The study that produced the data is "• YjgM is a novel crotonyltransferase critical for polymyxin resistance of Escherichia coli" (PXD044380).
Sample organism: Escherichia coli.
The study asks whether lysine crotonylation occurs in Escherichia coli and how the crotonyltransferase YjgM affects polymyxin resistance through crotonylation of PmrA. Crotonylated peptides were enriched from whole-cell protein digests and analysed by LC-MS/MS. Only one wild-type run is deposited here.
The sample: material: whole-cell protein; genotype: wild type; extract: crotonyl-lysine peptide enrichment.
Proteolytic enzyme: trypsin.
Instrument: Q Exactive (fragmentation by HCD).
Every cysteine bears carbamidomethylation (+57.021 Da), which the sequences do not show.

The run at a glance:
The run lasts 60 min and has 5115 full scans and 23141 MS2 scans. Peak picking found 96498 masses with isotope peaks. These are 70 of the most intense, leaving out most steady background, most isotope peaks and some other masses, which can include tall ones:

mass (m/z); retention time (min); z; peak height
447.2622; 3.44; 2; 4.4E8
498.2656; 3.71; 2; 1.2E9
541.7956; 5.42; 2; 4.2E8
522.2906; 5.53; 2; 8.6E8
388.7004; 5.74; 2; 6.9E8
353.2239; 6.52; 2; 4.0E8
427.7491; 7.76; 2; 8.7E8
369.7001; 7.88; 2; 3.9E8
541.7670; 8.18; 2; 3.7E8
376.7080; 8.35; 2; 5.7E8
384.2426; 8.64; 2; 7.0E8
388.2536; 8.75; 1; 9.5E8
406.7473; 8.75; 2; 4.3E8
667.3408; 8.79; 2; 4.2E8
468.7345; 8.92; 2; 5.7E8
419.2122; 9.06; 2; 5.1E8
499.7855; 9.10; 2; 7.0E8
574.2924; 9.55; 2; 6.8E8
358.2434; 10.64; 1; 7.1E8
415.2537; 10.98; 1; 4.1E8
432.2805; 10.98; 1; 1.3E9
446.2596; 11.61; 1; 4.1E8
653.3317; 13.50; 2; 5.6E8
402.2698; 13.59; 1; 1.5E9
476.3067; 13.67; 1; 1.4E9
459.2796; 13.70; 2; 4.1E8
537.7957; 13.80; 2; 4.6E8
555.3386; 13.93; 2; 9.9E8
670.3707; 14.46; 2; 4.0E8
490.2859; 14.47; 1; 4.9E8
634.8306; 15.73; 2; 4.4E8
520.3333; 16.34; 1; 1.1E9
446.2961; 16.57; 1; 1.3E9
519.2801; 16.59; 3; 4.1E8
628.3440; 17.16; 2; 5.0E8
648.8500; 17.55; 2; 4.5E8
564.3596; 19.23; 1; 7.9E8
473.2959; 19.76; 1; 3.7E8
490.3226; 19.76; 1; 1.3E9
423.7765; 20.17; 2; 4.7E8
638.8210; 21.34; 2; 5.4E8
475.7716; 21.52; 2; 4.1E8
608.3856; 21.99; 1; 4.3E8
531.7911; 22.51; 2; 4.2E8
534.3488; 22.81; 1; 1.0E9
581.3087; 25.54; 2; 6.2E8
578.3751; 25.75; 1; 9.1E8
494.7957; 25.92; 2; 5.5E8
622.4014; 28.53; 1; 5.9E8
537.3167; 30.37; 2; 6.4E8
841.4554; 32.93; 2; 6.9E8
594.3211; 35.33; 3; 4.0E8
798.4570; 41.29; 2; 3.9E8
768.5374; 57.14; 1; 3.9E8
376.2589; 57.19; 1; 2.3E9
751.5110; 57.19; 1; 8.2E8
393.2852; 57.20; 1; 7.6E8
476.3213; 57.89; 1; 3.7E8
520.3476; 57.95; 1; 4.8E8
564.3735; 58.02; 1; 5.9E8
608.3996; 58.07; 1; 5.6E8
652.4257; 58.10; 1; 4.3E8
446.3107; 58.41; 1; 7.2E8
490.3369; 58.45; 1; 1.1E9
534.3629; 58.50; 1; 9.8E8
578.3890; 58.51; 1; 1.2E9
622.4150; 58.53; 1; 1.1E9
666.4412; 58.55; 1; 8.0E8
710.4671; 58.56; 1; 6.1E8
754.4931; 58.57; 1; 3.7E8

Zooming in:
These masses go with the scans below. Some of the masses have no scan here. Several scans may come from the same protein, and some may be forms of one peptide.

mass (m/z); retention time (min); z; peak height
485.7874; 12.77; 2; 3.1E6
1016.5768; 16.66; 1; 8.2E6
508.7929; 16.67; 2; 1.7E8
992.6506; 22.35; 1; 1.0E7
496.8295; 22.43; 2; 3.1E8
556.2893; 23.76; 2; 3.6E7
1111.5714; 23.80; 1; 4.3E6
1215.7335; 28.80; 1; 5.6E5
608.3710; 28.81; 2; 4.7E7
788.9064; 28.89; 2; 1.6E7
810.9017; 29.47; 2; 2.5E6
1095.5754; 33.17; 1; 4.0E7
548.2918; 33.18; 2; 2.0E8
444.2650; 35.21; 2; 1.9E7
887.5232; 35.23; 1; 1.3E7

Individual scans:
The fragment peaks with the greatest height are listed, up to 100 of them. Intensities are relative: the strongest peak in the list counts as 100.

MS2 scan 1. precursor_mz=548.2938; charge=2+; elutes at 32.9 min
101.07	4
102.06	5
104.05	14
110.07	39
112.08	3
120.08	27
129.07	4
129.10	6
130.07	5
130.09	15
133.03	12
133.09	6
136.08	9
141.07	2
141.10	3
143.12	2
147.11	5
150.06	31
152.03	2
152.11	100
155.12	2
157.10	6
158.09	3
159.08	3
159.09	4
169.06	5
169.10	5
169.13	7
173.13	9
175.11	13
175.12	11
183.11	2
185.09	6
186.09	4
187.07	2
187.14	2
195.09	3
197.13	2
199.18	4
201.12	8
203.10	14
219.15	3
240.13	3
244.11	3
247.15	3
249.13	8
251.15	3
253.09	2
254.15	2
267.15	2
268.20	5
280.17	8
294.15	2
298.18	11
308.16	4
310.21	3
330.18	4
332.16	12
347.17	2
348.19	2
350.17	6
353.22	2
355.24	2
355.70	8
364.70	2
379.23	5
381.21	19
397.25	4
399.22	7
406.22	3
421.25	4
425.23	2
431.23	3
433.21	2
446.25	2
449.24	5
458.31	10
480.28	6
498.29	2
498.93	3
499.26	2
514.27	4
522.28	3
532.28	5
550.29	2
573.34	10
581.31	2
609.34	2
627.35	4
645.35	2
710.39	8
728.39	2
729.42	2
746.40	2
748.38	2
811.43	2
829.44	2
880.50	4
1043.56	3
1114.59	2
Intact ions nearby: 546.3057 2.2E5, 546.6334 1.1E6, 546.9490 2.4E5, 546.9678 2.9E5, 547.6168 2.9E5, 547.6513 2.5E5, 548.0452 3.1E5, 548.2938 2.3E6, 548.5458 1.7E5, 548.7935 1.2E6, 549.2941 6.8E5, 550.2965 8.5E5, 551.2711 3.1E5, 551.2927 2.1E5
Top candidate: TTFVTK[+68.0262]TVM
Probability correct: 0.99
Protein: Large ribosomal subunit protein uL16 (rplP, P0ADY9)
Interpreted peaks:
104.05 imm M
120.08 imm F
150.06 y1
175.11 a2
185.09 b2-18
203.10 b2
249.13 y2
330.18 internal TFV-18
332.16 b3-18
348.19 internal TFV
350.17 b3
364.70 b6-18^2+
379.23 internal VTK[+68.0262]-18
381.21 internal TK[+68.0262]T-18
397.25 internal VTK[+68.0262]
399.22 internal TK[+68.0262]T
421.25 a4
431.23 b4-18
449.24 b4
498.29 internal VTK[+68.0262]T
532.28 b5-18
550.29 b5
728.39 b6-18
746.40 b6
829.44 b7-18

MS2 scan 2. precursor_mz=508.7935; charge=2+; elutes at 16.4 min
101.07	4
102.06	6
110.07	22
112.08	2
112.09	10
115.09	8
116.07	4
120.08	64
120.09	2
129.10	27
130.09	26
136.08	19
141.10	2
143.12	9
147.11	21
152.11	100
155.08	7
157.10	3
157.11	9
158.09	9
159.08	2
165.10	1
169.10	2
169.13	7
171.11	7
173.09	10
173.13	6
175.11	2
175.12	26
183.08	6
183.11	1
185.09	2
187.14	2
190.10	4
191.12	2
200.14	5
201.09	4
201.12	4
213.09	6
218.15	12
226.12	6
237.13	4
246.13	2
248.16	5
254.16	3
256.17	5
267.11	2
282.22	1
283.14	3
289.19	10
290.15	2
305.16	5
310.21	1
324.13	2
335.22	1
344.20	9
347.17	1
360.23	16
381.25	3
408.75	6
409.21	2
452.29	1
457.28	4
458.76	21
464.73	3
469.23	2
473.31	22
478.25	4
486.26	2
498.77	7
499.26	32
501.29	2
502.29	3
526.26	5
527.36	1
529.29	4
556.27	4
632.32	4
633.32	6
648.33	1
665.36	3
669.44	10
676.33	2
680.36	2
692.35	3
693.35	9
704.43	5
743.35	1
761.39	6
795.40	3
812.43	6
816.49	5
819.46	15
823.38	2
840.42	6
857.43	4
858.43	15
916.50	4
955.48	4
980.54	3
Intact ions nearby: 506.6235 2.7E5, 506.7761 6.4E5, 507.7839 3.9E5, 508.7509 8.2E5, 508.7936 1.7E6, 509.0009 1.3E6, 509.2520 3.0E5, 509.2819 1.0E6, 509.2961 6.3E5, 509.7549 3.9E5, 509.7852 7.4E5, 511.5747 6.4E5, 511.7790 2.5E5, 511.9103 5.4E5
Top candidate: EAFK[+68.0262]LAAAK
Probability correct: 0.99
Protein: Large ribosomal subunit protein uL16 (rplP, P0ADY9)
Interpreted peaks:
102.06 a1
120.08 imm F
129.10 y1-18
130.09 y1-17
147.11 y1
173.09 a2
183.08 b2-18
200.14 y2-18
201.09 b2
201.12 y2-17
218.15 y2
256.17 internal LAA
289.19 y3
335.22 y6^2+
360.23 y4
381.25 internal K[+68.0262]LA
408.75 y7^2+
452.29 internal K[+68.0262]LAA
457.28 internal FK[+68.0262]L
473.31 y5
526.26 b4-18
669.44 y6

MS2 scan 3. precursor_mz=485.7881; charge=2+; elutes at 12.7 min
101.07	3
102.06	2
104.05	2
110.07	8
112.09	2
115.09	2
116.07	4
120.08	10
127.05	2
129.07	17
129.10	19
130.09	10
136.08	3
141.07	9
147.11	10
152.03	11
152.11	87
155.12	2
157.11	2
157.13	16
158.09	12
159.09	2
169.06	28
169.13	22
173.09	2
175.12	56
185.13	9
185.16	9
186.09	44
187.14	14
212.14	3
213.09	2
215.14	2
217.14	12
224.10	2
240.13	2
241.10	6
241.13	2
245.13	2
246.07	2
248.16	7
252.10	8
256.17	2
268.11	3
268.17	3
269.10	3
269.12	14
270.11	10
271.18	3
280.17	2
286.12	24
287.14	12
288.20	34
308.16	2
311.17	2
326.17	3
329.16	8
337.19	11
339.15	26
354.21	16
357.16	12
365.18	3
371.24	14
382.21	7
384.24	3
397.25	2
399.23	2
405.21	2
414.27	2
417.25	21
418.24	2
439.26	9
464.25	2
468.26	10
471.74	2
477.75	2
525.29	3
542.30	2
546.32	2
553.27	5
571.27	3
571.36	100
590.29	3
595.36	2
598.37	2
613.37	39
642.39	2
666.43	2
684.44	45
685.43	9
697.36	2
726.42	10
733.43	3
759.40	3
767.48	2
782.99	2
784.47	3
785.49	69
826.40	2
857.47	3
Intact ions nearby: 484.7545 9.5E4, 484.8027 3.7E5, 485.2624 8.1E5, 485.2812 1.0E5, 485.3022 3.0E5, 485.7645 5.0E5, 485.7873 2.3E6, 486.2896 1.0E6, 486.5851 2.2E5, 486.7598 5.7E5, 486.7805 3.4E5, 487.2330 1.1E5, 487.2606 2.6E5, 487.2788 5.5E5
Top candidate: GQTLSLK[+68.0262]R
Probability correct: 0.99
Protein: Oligopeptide transport system permease protein OppC (oppC, P0AFH7)
Interpreted peaks:
101.07 imm Q
112.09 imm R-17
157.11 y1-18
158.09 a2
169.06 b2-17
175.12 y1
186.09 b2
187.14 internal TL-28
215.14 internal TL
269.12 b3-18
270.11 b3-17
287.14 b3
354.21 y2-17
371.24 y2
382.21 b4-18
384.24 y6-18^2+
397.25 internal SLK[+68.0262]
571.36 y4
666.43 y5-18
684.44 y5
767.48 y6-18
785.49 y6

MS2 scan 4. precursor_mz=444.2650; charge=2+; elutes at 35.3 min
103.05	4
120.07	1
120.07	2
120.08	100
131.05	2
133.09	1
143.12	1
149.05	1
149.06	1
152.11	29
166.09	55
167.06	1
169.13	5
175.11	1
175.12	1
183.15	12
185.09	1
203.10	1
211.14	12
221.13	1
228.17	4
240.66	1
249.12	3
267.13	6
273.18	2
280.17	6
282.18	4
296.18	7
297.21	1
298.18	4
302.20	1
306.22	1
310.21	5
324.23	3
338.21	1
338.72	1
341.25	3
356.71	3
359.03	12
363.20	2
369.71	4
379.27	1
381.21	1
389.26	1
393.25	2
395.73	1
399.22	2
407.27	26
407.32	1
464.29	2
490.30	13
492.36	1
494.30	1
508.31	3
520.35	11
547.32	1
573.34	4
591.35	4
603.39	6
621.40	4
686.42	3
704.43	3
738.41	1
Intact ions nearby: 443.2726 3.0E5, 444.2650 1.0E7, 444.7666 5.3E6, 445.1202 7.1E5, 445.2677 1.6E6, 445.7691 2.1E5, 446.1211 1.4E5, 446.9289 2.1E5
Top candidate: LPIK[+68.0262]TTF
Probability correct: 0.90
Protein: Large ribosomal subunit protein uL16 (rplP, P0ADY9)
Interpreted peaks:
120.08 imm F
166.09 y1
175.11 internal TT-28
183.15 a2
185.09 internal TT-18
203.10 internal TT
211.14 b2
249.12 y2-18
267.13 y2
280.17 internal K[+68.0262]T-18
298.18 internal K[+68.0262]T
302.20 b5-18^2+
306.22 b3-18
310.21 internal IK[+68.0262]
324.23 b3
381.21 internal K[+68.0262]TT-18
399.22 internal K[+68.0262]TT
407.27 internal PIK[+68.0262]
492.36 a4
508.31 internal PIK[+68.0262]T
520.35 b4
603.39 b5-18
621.40 b5
704.43 b6-18

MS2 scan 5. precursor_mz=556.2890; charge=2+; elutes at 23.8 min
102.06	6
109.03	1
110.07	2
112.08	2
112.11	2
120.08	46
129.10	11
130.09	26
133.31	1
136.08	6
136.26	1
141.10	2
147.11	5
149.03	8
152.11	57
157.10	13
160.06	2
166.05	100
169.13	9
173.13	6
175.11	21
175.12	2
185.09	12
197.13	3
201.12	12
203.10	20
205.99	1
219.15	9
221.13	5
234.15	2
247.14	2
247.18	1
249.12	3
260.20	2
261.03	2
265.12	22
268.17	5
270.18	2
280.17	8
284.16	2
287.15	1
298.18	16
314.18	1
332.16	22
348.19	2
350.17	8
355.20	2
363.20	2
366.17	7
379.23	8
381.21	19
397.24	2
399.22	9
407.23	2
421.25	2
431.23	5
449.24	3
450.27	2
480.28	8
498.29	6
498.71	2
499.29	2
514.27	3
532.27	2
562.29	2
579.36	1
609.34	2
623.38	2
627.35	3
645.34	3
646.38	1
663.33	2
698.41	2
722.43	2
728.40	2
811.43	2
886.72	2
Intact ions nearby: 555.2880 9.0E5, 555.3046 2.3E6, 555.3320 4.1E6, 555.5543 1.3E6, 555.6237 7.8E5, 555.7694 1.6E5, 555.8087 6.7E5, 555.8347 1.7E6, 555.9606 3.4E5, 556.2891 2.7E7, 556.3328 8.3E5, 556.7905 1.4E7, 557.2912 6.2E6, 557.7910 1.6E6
Compared with scan 1, the neutral mass is about 15.99 Da heavier. Shared peaks include scan 1's b2, b3 and b4. Shifted by that mass: that scan's y1 to 166.05, y2 to 265.12.
Top candidate: TTFVTK[+68.0262]TVM[+15.9949]
Probability correct: 0.99
Protein: Large ribosomal subunit protein uL16 (rplP, P0ADY9)
Interpreted peaks:
102.06 y1-64
120.08 imm F
166.05 y1
175.11 a2
185.09 b2-18
201.12 y2-64
203.10 b2
219.15 internal FV-28
221.13 internal TF-28
247.14 internal FV
249.12 internal TF
265.12 y2
270.18 internal TK[+68.0262]-28
280.17 internal TK[+68.0262]-18
298.18 internal TK[+68.0262]
332.16 b3-18
348.19 internal TFV
350.17 b3
366.17 y3
379.23 internal VTK[+68.0262]-18
381.21 internal TK[+68.0262]T-18
397.24 internal VTK[+68.0262]
399.22 internal TK[+68.0262]T
421.25 a4
431.23 b4-18
449.24 b4
498.29 y4-64
532.27 b5-18
562.29 y4
663.33 y5
698.41 y6-64
728.40 b6-18

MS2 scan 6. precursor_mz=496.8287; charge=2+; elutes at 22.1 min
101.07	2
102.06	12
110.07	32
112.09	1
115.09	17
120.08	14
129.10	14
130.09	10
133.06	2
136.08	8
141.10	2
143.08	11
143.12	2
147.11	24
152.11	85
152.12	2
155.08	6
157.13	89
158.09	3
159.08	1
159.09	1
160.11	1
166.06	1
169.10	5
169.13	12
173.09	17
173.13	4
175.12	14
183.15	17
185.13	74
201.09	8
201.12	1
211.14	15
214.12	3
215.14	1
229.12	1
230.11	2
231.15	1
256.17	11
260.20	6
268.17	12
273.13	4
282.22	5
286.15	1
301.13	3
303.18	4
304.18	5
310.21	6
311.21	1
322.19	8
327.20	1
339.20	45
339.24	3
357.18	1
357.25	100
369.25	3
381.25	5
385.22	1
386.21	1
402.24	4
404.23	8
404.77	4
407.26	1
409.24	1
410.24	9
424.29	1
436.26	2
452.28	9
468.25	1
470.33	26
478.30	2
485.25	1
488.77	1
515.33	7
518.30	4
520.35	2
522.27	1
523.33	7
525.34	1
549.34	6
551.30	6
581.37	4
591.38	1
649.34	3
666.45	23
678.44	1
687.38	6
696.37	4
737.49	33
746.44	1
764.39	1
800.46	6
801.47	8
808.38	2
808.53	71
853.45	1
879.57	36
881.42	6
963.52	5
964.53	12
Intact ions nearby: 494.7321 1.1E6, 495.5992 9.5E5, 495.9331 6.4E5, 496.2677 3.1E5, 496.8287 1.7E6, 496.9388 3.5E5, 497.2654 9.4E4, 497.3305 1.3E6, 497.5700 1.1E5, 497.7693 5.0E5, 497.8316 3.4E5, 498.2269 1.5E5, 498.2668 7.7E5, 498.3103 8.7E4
Top candidate: LAAAK[+68.0262]LPIK
Probability correct: 0.99
Protein: Large ribosomal subunit protein uL16 (rplP, P0ADY9)
Interpreted peaks:
115.09 internal AA-28
129.10 y1-18
130.09 y1-17
143.08 internal AA
147.11 y1
157.13 a2
183.15 internal LP-28
185.13 b2
211.14 internal LP
214.12 internal AAA
256.17 b3
260.20 y2
268.17 internal AK[+68.0262]
282.22 internal K[+68.0262]L-28
310.21 internal K[+68.0262]L
327.20 b4
339.20 internal AAK[+68.0262]
339.24 y3-18
357.25 y3
369.25 y6^2+
381.25 internal AK[+68.0262]L
404.77 y7^2+
407.26 internal K[+68.0262]LP
410.24 internal AAAK[+68.0262]
470.33 y4
478.30 internal AK[+68.0262]LP
520.35 internal K[+68.0262]LPI
523.33 b5
666.45 y5
737.49 y6
808.53 y7
879.57 y8

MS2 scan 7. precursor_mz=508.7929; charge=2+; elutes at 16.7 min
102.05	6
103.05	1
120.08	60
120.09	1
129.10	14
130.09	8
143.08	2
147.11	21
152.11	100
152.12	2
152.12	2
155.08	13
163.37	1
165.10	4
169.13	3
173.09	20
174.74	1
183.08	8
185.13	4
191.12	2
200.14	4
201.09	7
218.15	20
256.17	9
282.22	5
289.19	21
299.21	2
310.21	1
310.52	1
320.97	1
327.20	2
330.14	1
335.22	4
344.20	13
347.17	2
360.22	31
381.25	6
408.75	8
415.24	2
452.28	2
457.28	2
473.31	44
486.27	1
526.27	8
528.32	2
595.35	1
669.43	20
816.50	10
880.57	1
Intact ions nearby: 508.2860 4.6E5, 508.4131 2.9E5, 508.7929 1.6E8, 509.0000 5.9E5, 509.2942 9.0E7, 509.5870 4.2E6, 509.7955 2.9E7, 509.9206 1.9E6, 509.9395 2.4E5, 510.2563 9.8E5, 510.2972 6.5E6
The same precursor as scan 2 and at about the same time. Shared peaks include scan 2's y1, y2, y3, y4, y5, y6, y6^2+ and y7^2+.
Top candidate: EAFK[+68.0262]LAAAK
Probability correct: 0.99
Protein: Large ribosomal subunit protein uL16 (rplP, P0ADY9)
Interpreted peaks:
102.05 a1
120.08 imm F
129.10 y1-18
130.09 y1-17
143.08 internal AA
147.11 y1
173.09 a2
183.08 b2-18
185.13 internal LA
200.14 y2-18
201.09 b2
218.15 y2
256.17 internal LAA
282.22 internal K[+68.0262]L-28
289.19 y3
310.21 internal K[+68.0262]L
327.20 internal LAAA
330.14 b3-18
335.22 y6^2+
344.20 internal FK[+68.0262]
360.22 y4
381.25 internal K[+68.0262]LA
408.75 y7^2+
415.24 internal AFK[+68.0262]
452.28 internal K[+68.0262]LAA
457.28 internal FK[+68.0262]L
473.31 y5
526.27 b4-18
528.32 internal AFK[+68.0262]L
669.43 y6
816.50 y7

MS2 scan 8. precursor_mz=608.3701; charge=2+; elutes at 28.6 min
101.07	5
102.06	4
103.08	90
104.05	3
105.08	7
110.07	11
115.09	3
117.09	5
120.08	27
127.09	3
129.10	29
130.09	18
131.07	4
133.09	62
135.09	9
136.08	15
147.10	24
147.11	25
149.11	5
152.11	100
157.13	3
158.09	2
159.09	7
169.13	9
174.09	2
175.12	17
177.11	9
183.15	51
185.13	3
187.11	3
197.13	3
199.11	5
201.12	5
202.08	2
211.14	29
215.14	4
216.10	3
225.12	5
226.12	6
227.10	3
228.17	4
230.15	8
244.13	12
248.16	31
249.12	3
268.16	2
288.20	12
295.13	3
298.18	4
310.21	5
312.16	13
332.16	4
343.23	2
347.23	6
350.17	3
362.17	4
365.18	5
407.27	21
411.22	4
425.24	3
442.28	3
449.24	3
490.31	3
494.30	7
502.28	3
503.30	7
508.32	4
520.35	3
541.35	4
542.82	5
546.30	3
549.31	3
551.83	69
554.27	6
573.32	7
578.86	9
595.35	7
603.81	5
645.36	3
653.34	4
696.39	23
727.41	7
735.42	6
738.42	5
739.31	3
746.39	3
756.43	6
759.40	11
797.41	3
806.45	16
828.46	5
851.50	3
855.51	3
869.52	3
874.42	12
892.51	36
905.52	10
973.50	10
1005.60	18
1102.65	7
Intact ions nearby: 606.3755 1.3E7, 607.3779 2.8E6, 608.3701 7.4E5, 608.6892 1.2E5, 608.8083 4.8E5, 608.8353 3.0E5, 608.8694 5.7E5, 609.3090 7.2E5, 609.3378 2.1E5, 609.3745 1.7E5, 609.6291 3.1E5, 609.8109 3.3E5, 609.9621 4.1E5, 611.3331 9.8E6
Relative to scan 4, this peptide measures about 328.21 Da heavier. The peaks in common include scan 4's b2 and b4. Moved by the same mass: scan 4's y1 to 494.30 (y4 here), y2 to 595.35 (y5 here).
Top candidate: LPIK[+68.0262]TTFVTK
Probability correct: 0.99
Protein: Large ribosomal subunit protein uL16 (rplP, P0ADY9)
Interpreted peaks:
120.08 imm F
129.10 y1-18
130.09 y1-17
147.11 y1
183.15 a2
211.14 b2
230.15 y2-18
248.16 y2
298.18 y5^2+
332.16 internal TTF-18
347.23 y3
350.17 internal TTF
407.27 internal PIK[+68.0262]
449.24 internal TTFV
494.30 y4
503.30 y8^2+
508.32 internal PIK[+68.0262]T
520.35 b4
542.82 y9-18^2+
546.30 internal K[+68.0262]TTF
551.83 y9^2+
595.35 y5
696.39 y6
756.43 internal PIK[+68.0262]TTF
851.50 b7-18
869.52 b7
892.51 y7
1005.60 y8
1102.65 y9

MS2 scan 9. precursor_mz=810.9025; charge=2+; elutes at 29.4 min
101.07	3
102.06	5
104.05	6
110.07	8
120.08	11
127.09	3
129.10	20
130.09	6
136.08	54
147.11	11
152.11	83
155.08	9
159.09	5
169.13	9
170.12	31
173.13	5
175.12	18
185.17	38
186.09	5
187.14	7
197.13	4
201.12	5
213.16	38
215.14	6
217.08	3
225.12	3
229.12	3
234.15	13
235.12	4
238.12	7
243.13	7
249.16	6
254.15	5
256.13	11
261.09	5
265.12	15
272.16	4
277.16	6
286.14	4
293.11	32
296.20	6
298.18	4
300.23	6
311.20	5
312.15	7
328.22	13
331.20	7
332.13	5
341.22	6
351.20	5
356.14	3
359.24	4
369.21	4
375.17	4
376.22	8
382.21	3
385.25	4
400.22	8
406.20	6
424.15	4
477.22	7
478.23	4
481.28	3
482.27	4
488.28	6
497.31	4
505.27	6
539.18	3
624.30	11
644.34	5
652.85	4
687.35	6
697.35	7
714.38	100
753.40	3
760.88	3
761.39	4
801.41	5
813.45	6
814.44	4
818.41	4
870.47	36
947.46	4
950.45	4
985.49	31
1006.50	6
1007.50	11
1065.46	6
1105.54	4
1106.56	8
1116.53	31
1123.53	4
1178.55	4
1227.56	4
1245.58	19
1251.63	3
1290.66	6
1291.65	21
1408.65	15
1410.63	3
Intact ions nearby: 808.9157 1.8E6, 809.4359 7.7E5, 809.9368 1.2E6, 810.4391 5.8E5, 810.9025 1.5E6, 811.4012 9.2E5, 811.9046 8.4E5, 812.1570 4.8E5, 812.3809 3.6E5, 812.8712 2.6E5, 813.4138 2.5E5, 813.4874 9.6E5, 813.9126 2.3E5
Top candidate: VLYEMDGVPEELAR
Probability correct: 0.99
Protein: Large ribosomal subunit protein uL16 (rplP, P0ADY9)
Interpreted peaks:
102.06 imm E
104.05 imm M
136.08 imm Y
169.13 internal VP-28
175.12 y1
185.17 a2
197.13 internal VP
213.16 b2
215.14 internal EL-28
225.12 internal EL-18
243.13 internal EL
249.16 internal LY-28
254.15 internal GVP
261.09 internal EM
265.12 internal YE-28
277.16 internal LY
293.11 internal YE
356.14 internal PEE
359.24 y3
376.22 b3
406.20 internal LYE
424.15 internal YEM
488.28 y4
505.27 b4
539.18 internal YEMD
697.35 y6-17
714.38 y6
813.45 y7
870.47 y8
985.49 y9
1116.53 y10
1227.56 y11-18
1245.58 y11
1408.65 y12

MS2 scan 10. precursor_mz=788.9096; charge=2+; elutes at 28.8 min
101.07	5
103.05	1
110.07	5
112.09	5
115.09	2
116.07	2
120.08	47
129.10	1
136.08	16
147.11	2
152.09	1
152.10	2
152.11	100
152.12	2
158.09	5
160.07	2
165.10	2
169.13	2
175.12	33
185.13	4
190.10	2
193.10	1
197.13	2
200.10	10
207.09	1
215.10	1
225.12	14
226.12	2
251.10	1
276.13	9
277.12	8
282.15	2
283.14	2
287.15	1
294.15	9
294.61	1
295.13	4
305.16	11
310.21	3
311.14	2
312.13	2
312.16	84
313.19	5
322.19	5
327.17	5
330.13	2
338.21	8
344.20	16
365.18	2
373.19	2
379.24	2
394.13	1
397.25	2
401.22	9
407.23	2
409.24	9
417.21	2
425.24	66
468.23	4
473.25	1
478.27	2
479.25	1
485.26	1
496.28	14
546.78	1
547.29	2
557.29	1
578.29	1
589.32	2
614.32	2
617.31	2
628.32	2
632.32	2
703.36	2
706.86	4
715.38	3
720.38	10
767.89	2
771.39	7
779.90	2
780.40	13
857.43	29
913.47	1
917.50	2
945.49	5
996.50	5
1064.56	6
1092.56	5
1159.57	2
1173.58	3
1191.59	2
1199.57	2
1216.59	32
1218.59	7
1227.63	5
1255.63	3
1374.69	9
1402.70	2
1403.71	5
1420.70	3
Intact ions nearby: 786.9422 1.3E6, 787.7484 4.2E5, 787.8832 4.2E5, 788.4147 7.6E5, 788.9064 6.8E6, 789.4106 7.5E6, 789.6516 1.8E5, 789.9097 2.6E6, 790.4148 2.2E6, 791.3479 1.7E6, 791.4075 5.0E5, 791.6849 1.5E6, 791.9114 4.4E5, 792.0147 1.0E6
Top candidate: not identified

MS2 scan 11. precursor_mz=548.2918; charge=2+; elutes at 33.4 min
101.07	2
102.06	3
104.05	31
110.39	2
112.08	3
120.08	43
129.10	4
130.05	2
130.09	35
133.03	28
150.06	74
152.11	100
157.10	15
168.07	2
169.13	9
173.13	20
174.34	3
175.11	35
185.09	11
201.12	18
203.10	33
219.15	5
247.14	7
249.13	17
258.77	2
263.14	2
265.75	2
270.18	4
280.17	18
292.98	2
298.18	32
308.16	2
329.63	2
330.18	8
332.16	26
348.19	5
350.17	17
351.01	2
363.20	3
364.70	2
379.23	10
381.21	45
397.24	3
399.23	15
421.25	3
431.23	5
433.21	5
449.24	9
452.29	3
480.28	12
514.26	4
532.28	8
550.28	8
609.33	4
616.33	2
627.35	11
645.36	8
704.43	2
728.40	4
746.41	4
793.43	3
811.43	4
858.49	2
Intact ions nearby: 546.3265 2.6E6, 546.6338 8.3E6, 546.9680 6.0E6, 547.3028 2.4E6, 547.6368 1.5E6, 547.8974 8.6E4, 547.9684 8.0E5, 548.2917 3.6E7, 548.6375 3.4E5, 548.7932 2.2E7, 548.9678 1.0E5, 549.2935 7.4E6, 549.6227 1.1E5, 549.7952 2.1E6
The same precursor as scan 1. Shared peaks include that scan's b2, b3, b4, b5, b6, y1 and y2.
Top candidate: TTFVTK[+68.0262]TVM
Probability correct: 0.99
Protein: Large ribosomal subunit protein uL16 (rplP, P0ADY9)
Interpreted peaks:
104.05 imm M
120.08 imm F
150.06 y1
173.13 internal VT-28
175.11 a2
185.09 b2-18
201.12 internal VT
203.10 b2
219.15 internal FV-28
247.14 internal FV
249.13 y2
270.18 internal TK[+68.0262]-28
280.17 internal TK[+68.0262]-18
298.18 internal TK[+68.0262]
330.18 internal TFV-18
332.16 b3-18
348.19 internal TFV
350.17 b3
364.70 b6-18^2+
379.23 internal VTK[+68.0262]-18
381.21 internal TK[+68.0262]T-18
397.24 internal VTK[+68.0262]
399.23 internal TK[+68.0262]T
421.25 a4
431.23 b4-18
449.24 b4
532.28 b5-18
550.28 b5
728.40 b6-18
746.41 b6

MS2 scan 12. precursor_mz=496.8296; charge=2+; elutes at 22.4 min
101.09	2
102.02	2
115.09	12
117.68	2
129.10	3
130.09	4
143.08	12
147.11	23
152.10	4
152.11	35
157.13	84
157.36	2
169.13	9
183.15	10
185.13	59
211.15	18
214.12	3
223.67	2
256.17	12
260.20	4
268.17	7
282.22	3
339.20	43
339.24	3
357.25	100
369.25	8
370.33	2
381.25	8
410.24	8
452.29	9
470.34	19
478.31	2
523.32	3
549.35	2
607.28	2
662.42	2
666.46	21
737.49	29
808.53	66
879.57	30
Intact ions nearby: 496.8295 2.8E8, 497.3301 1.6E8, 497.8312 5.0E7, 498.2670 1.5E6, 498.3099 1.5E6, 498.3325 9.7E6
Same precursor as scan 6 and at about the same time. Recurring here: scan 6's y2, y3, y4, y5, y6, y6^2+, y7 and y8.
Top candidate: LAAAK[+68.0262]LPIK
Probability correct: 0.99
Protein: Large ribosomal subunit protein uL16 (rplP, P0ADY9)
Interpreted peaks:
115.09 internal AA-28
129.10 y1-18
130.09 y1-17
143.08 internal AA
147.11 y1
157.13 a2
183.15 internal LP-28
185.13 b2
211.15 internal LP
214.12 internal AAA
256.17 b3
260.20 y2
268.17 internal AK[+68.0262]
339.20 internal AAK[+68.0262]
339.24 y3-18
357.25 y3
369.25 y6^2+
381.25 internal AK[+68.0262]L
410.24 internal AAAK[+68.0262]
452.29 internal AAK[+68.0262]L
470.34 y4
478.31 internal AK[+68.0262]LP
523.32 b5
666.46 y5
737.49 y6
808.53 y7
879.57 y8

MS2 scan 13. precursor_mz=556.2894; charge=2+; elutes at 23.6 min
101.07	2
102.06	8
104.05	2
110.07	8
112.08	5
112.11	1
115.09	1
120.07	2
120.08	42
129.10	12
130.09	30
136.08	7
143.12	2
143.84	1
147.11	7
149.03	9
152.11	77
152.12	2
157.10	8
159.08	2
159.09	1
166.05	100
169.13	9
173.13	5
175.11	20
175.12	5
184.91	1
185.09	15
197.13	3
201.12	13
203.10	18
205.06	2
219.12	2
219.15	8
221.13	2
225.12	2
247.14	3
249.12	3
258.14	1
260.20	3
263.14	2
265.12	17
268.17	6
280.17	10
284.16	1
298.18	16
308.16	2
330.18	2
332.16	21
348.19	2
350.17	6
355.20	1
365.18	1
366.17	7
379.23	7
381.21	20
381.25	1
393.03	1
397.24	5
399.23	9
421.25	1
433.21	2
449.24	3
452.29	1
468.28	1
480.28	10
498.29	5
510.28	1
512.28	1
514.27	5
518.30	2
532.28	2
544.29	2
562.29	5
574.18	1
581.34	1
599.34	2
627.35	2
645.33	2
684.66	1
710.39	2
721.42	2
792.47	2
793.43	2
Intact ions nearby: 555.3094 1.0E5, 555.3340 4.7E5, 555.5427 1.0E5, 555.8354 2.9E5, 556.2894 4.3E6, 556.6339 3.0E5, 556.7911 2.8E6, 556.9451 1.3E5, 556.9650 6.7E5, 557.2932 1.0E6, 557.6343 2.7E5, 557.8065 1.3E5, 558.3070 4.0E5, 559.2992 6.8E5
The same precursor as scan 5 and at about the same time. Shared peaks include scan 5's b2, b3, b4, y1, y2, y3 and y4.
Top candidate: TTFVTK[+68.0262]TVM[+15.9949]
Probability correct: 0.99
Protein: Large ribosomal subunit protein uL16 (rplP, P0ADY9)
Interpreted peaks:
102.06 y1-64
104.05 imm M
120.08 imm F
166.05 y1
175.11 a2
185.09 b2-18
201.12 y2-64
203.10 b2
219.15 internal FV-28
221.13 internal TF-28
247.14 internal FV
249.12 internal TF
265.12 y2
280.17 internal TK[+68.0262]-18
298.18 internal TK[+68.0262]
330.18 internal TFV-18
332.16 b3-18
348.19 internal TFV
350.17 b3
366.17 y3
379.23 internal VTK[+68.0262]-18
381.21 internal TK[+68.0262]T-18
397.24 internal VTK[+68.0262]
399.23 internal TK[+68.0262]T
421.25 a4
449.24 b4
498.29 y4-64
532.28 b5-18
544.29 y4-18
562.29 y4
599.34 y5-64
645.33 y5-18

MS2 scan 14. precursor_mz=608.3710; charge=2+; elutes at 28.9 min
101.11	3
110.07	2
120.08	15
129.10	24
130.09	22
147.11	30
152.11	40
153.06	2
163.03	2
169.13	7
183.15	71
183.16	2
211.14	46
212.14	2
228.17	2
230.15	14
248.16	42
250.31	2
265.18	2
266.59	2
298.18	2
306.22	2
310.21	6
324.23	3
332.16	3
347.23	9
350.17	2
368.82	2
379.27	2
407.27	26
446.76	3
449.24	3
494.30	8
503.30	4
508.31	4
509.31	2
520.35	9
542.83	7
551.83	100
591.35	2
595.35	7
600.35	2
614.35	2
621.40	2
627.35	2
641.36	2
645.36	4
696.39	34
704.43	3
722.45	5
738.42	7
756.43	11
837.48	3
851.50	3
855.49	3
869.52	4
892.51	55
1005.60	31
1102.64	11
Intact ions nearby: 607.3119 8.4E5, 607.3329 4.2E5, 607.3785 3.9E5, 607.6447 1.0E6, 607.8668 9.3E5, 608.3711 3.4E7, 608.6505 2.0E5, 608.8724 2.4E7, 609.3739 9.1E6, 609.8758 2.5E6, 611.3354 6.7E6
The same precursor as scan 8 and at about the same time. The peaks in common include that scan's y5, y5^2+, y6, y7, y8, y8^2+, y9 and y9^2+.
Top candidate: LPIK[+68.0262]TTFVTK
Probability correct: 0.99
Protein: Large ribosomal subunit protein uL16 (rplP, P0ADY9)
Interpreted peaks:
101.11 imm K
120.08 imm F
129.10 y1-18
130.09 y1-17
147.11 y1
183.15 a2
211.14 b2
230.15 y2-18
248.16 y2
298.18 y5^2+
306.22 b3-18
310.21 internal IK[+68.0262]
324.23 b3
347.23 y3
407.27 internal PIK[+68.0262]
446.76 y7^2+
449.24 internal TTFV
494.30 y4
503.30 y8^2+
508.31 internal PIK[+68.0262]T
520.35 b4
542.83 y9-18^2+
551.83 y9^2+
595.35 y5
621.40 b5
696.39 y6
704.43 b6-18
722.45 b6
756.43 internal PIK[+68.0262]TTF
851.50 b7-18
869.52 b7
892.51 y7
1005.60 y8
1102.64 y9

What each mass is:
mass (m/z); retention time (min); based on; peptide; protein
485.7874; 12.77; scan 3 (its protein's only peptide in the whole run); GQTLSLK[+68.0262]R; oppC (rests on one peptide)
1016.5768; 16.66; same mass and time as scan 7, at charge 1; EAFK[+68.0262]LAAAK; rplP
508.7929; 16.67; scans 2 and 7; EAFK[+68.0262]LAAAK; rplP
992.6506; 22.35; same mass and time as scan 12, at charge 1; LAAAK[+68.0262]LPIK; rplP
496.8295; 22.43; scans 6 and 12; LAAAK[+68.0262]LPIK; rplP
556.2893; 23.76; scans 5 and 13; TTFVTK[+68.0262]TVM[+15.9949]; rplP
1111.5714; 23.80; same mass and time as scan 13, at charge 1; TTFVTK[+68.0262]TVM[+15.9949]; rplP
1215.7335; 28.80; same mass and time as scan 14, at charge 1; LPIK[+68.0262]TTFVTK; rplP
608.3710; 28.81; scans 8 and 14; LPIK[+68.0262]TTFVTK; rplP
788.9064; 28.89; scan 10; not assigned; -
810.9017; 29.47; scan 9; VLYEMDGVPEELAR; rplP
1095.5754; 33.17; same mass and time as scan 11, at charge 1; TTFVTK[+68.0262]TVM; rplP
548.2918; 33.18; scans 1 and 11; TTFVTK[+68.0262]TVM; rplP
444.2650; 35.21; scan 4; LPIK[+68.0262]TTF; rplP
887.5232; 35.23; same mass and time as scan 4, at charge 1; LPIK[+68.0262]TTF; rplP

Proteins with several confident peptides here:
- Scans 1, 2, 4, 5, 6, 7, 8, 9, 11, 12, 13 and 14: 6 peptides of Large ribosomal subunit protein uL16 (rplP, P0ADY9). These scans cover residues 101-136 of its 136 residues.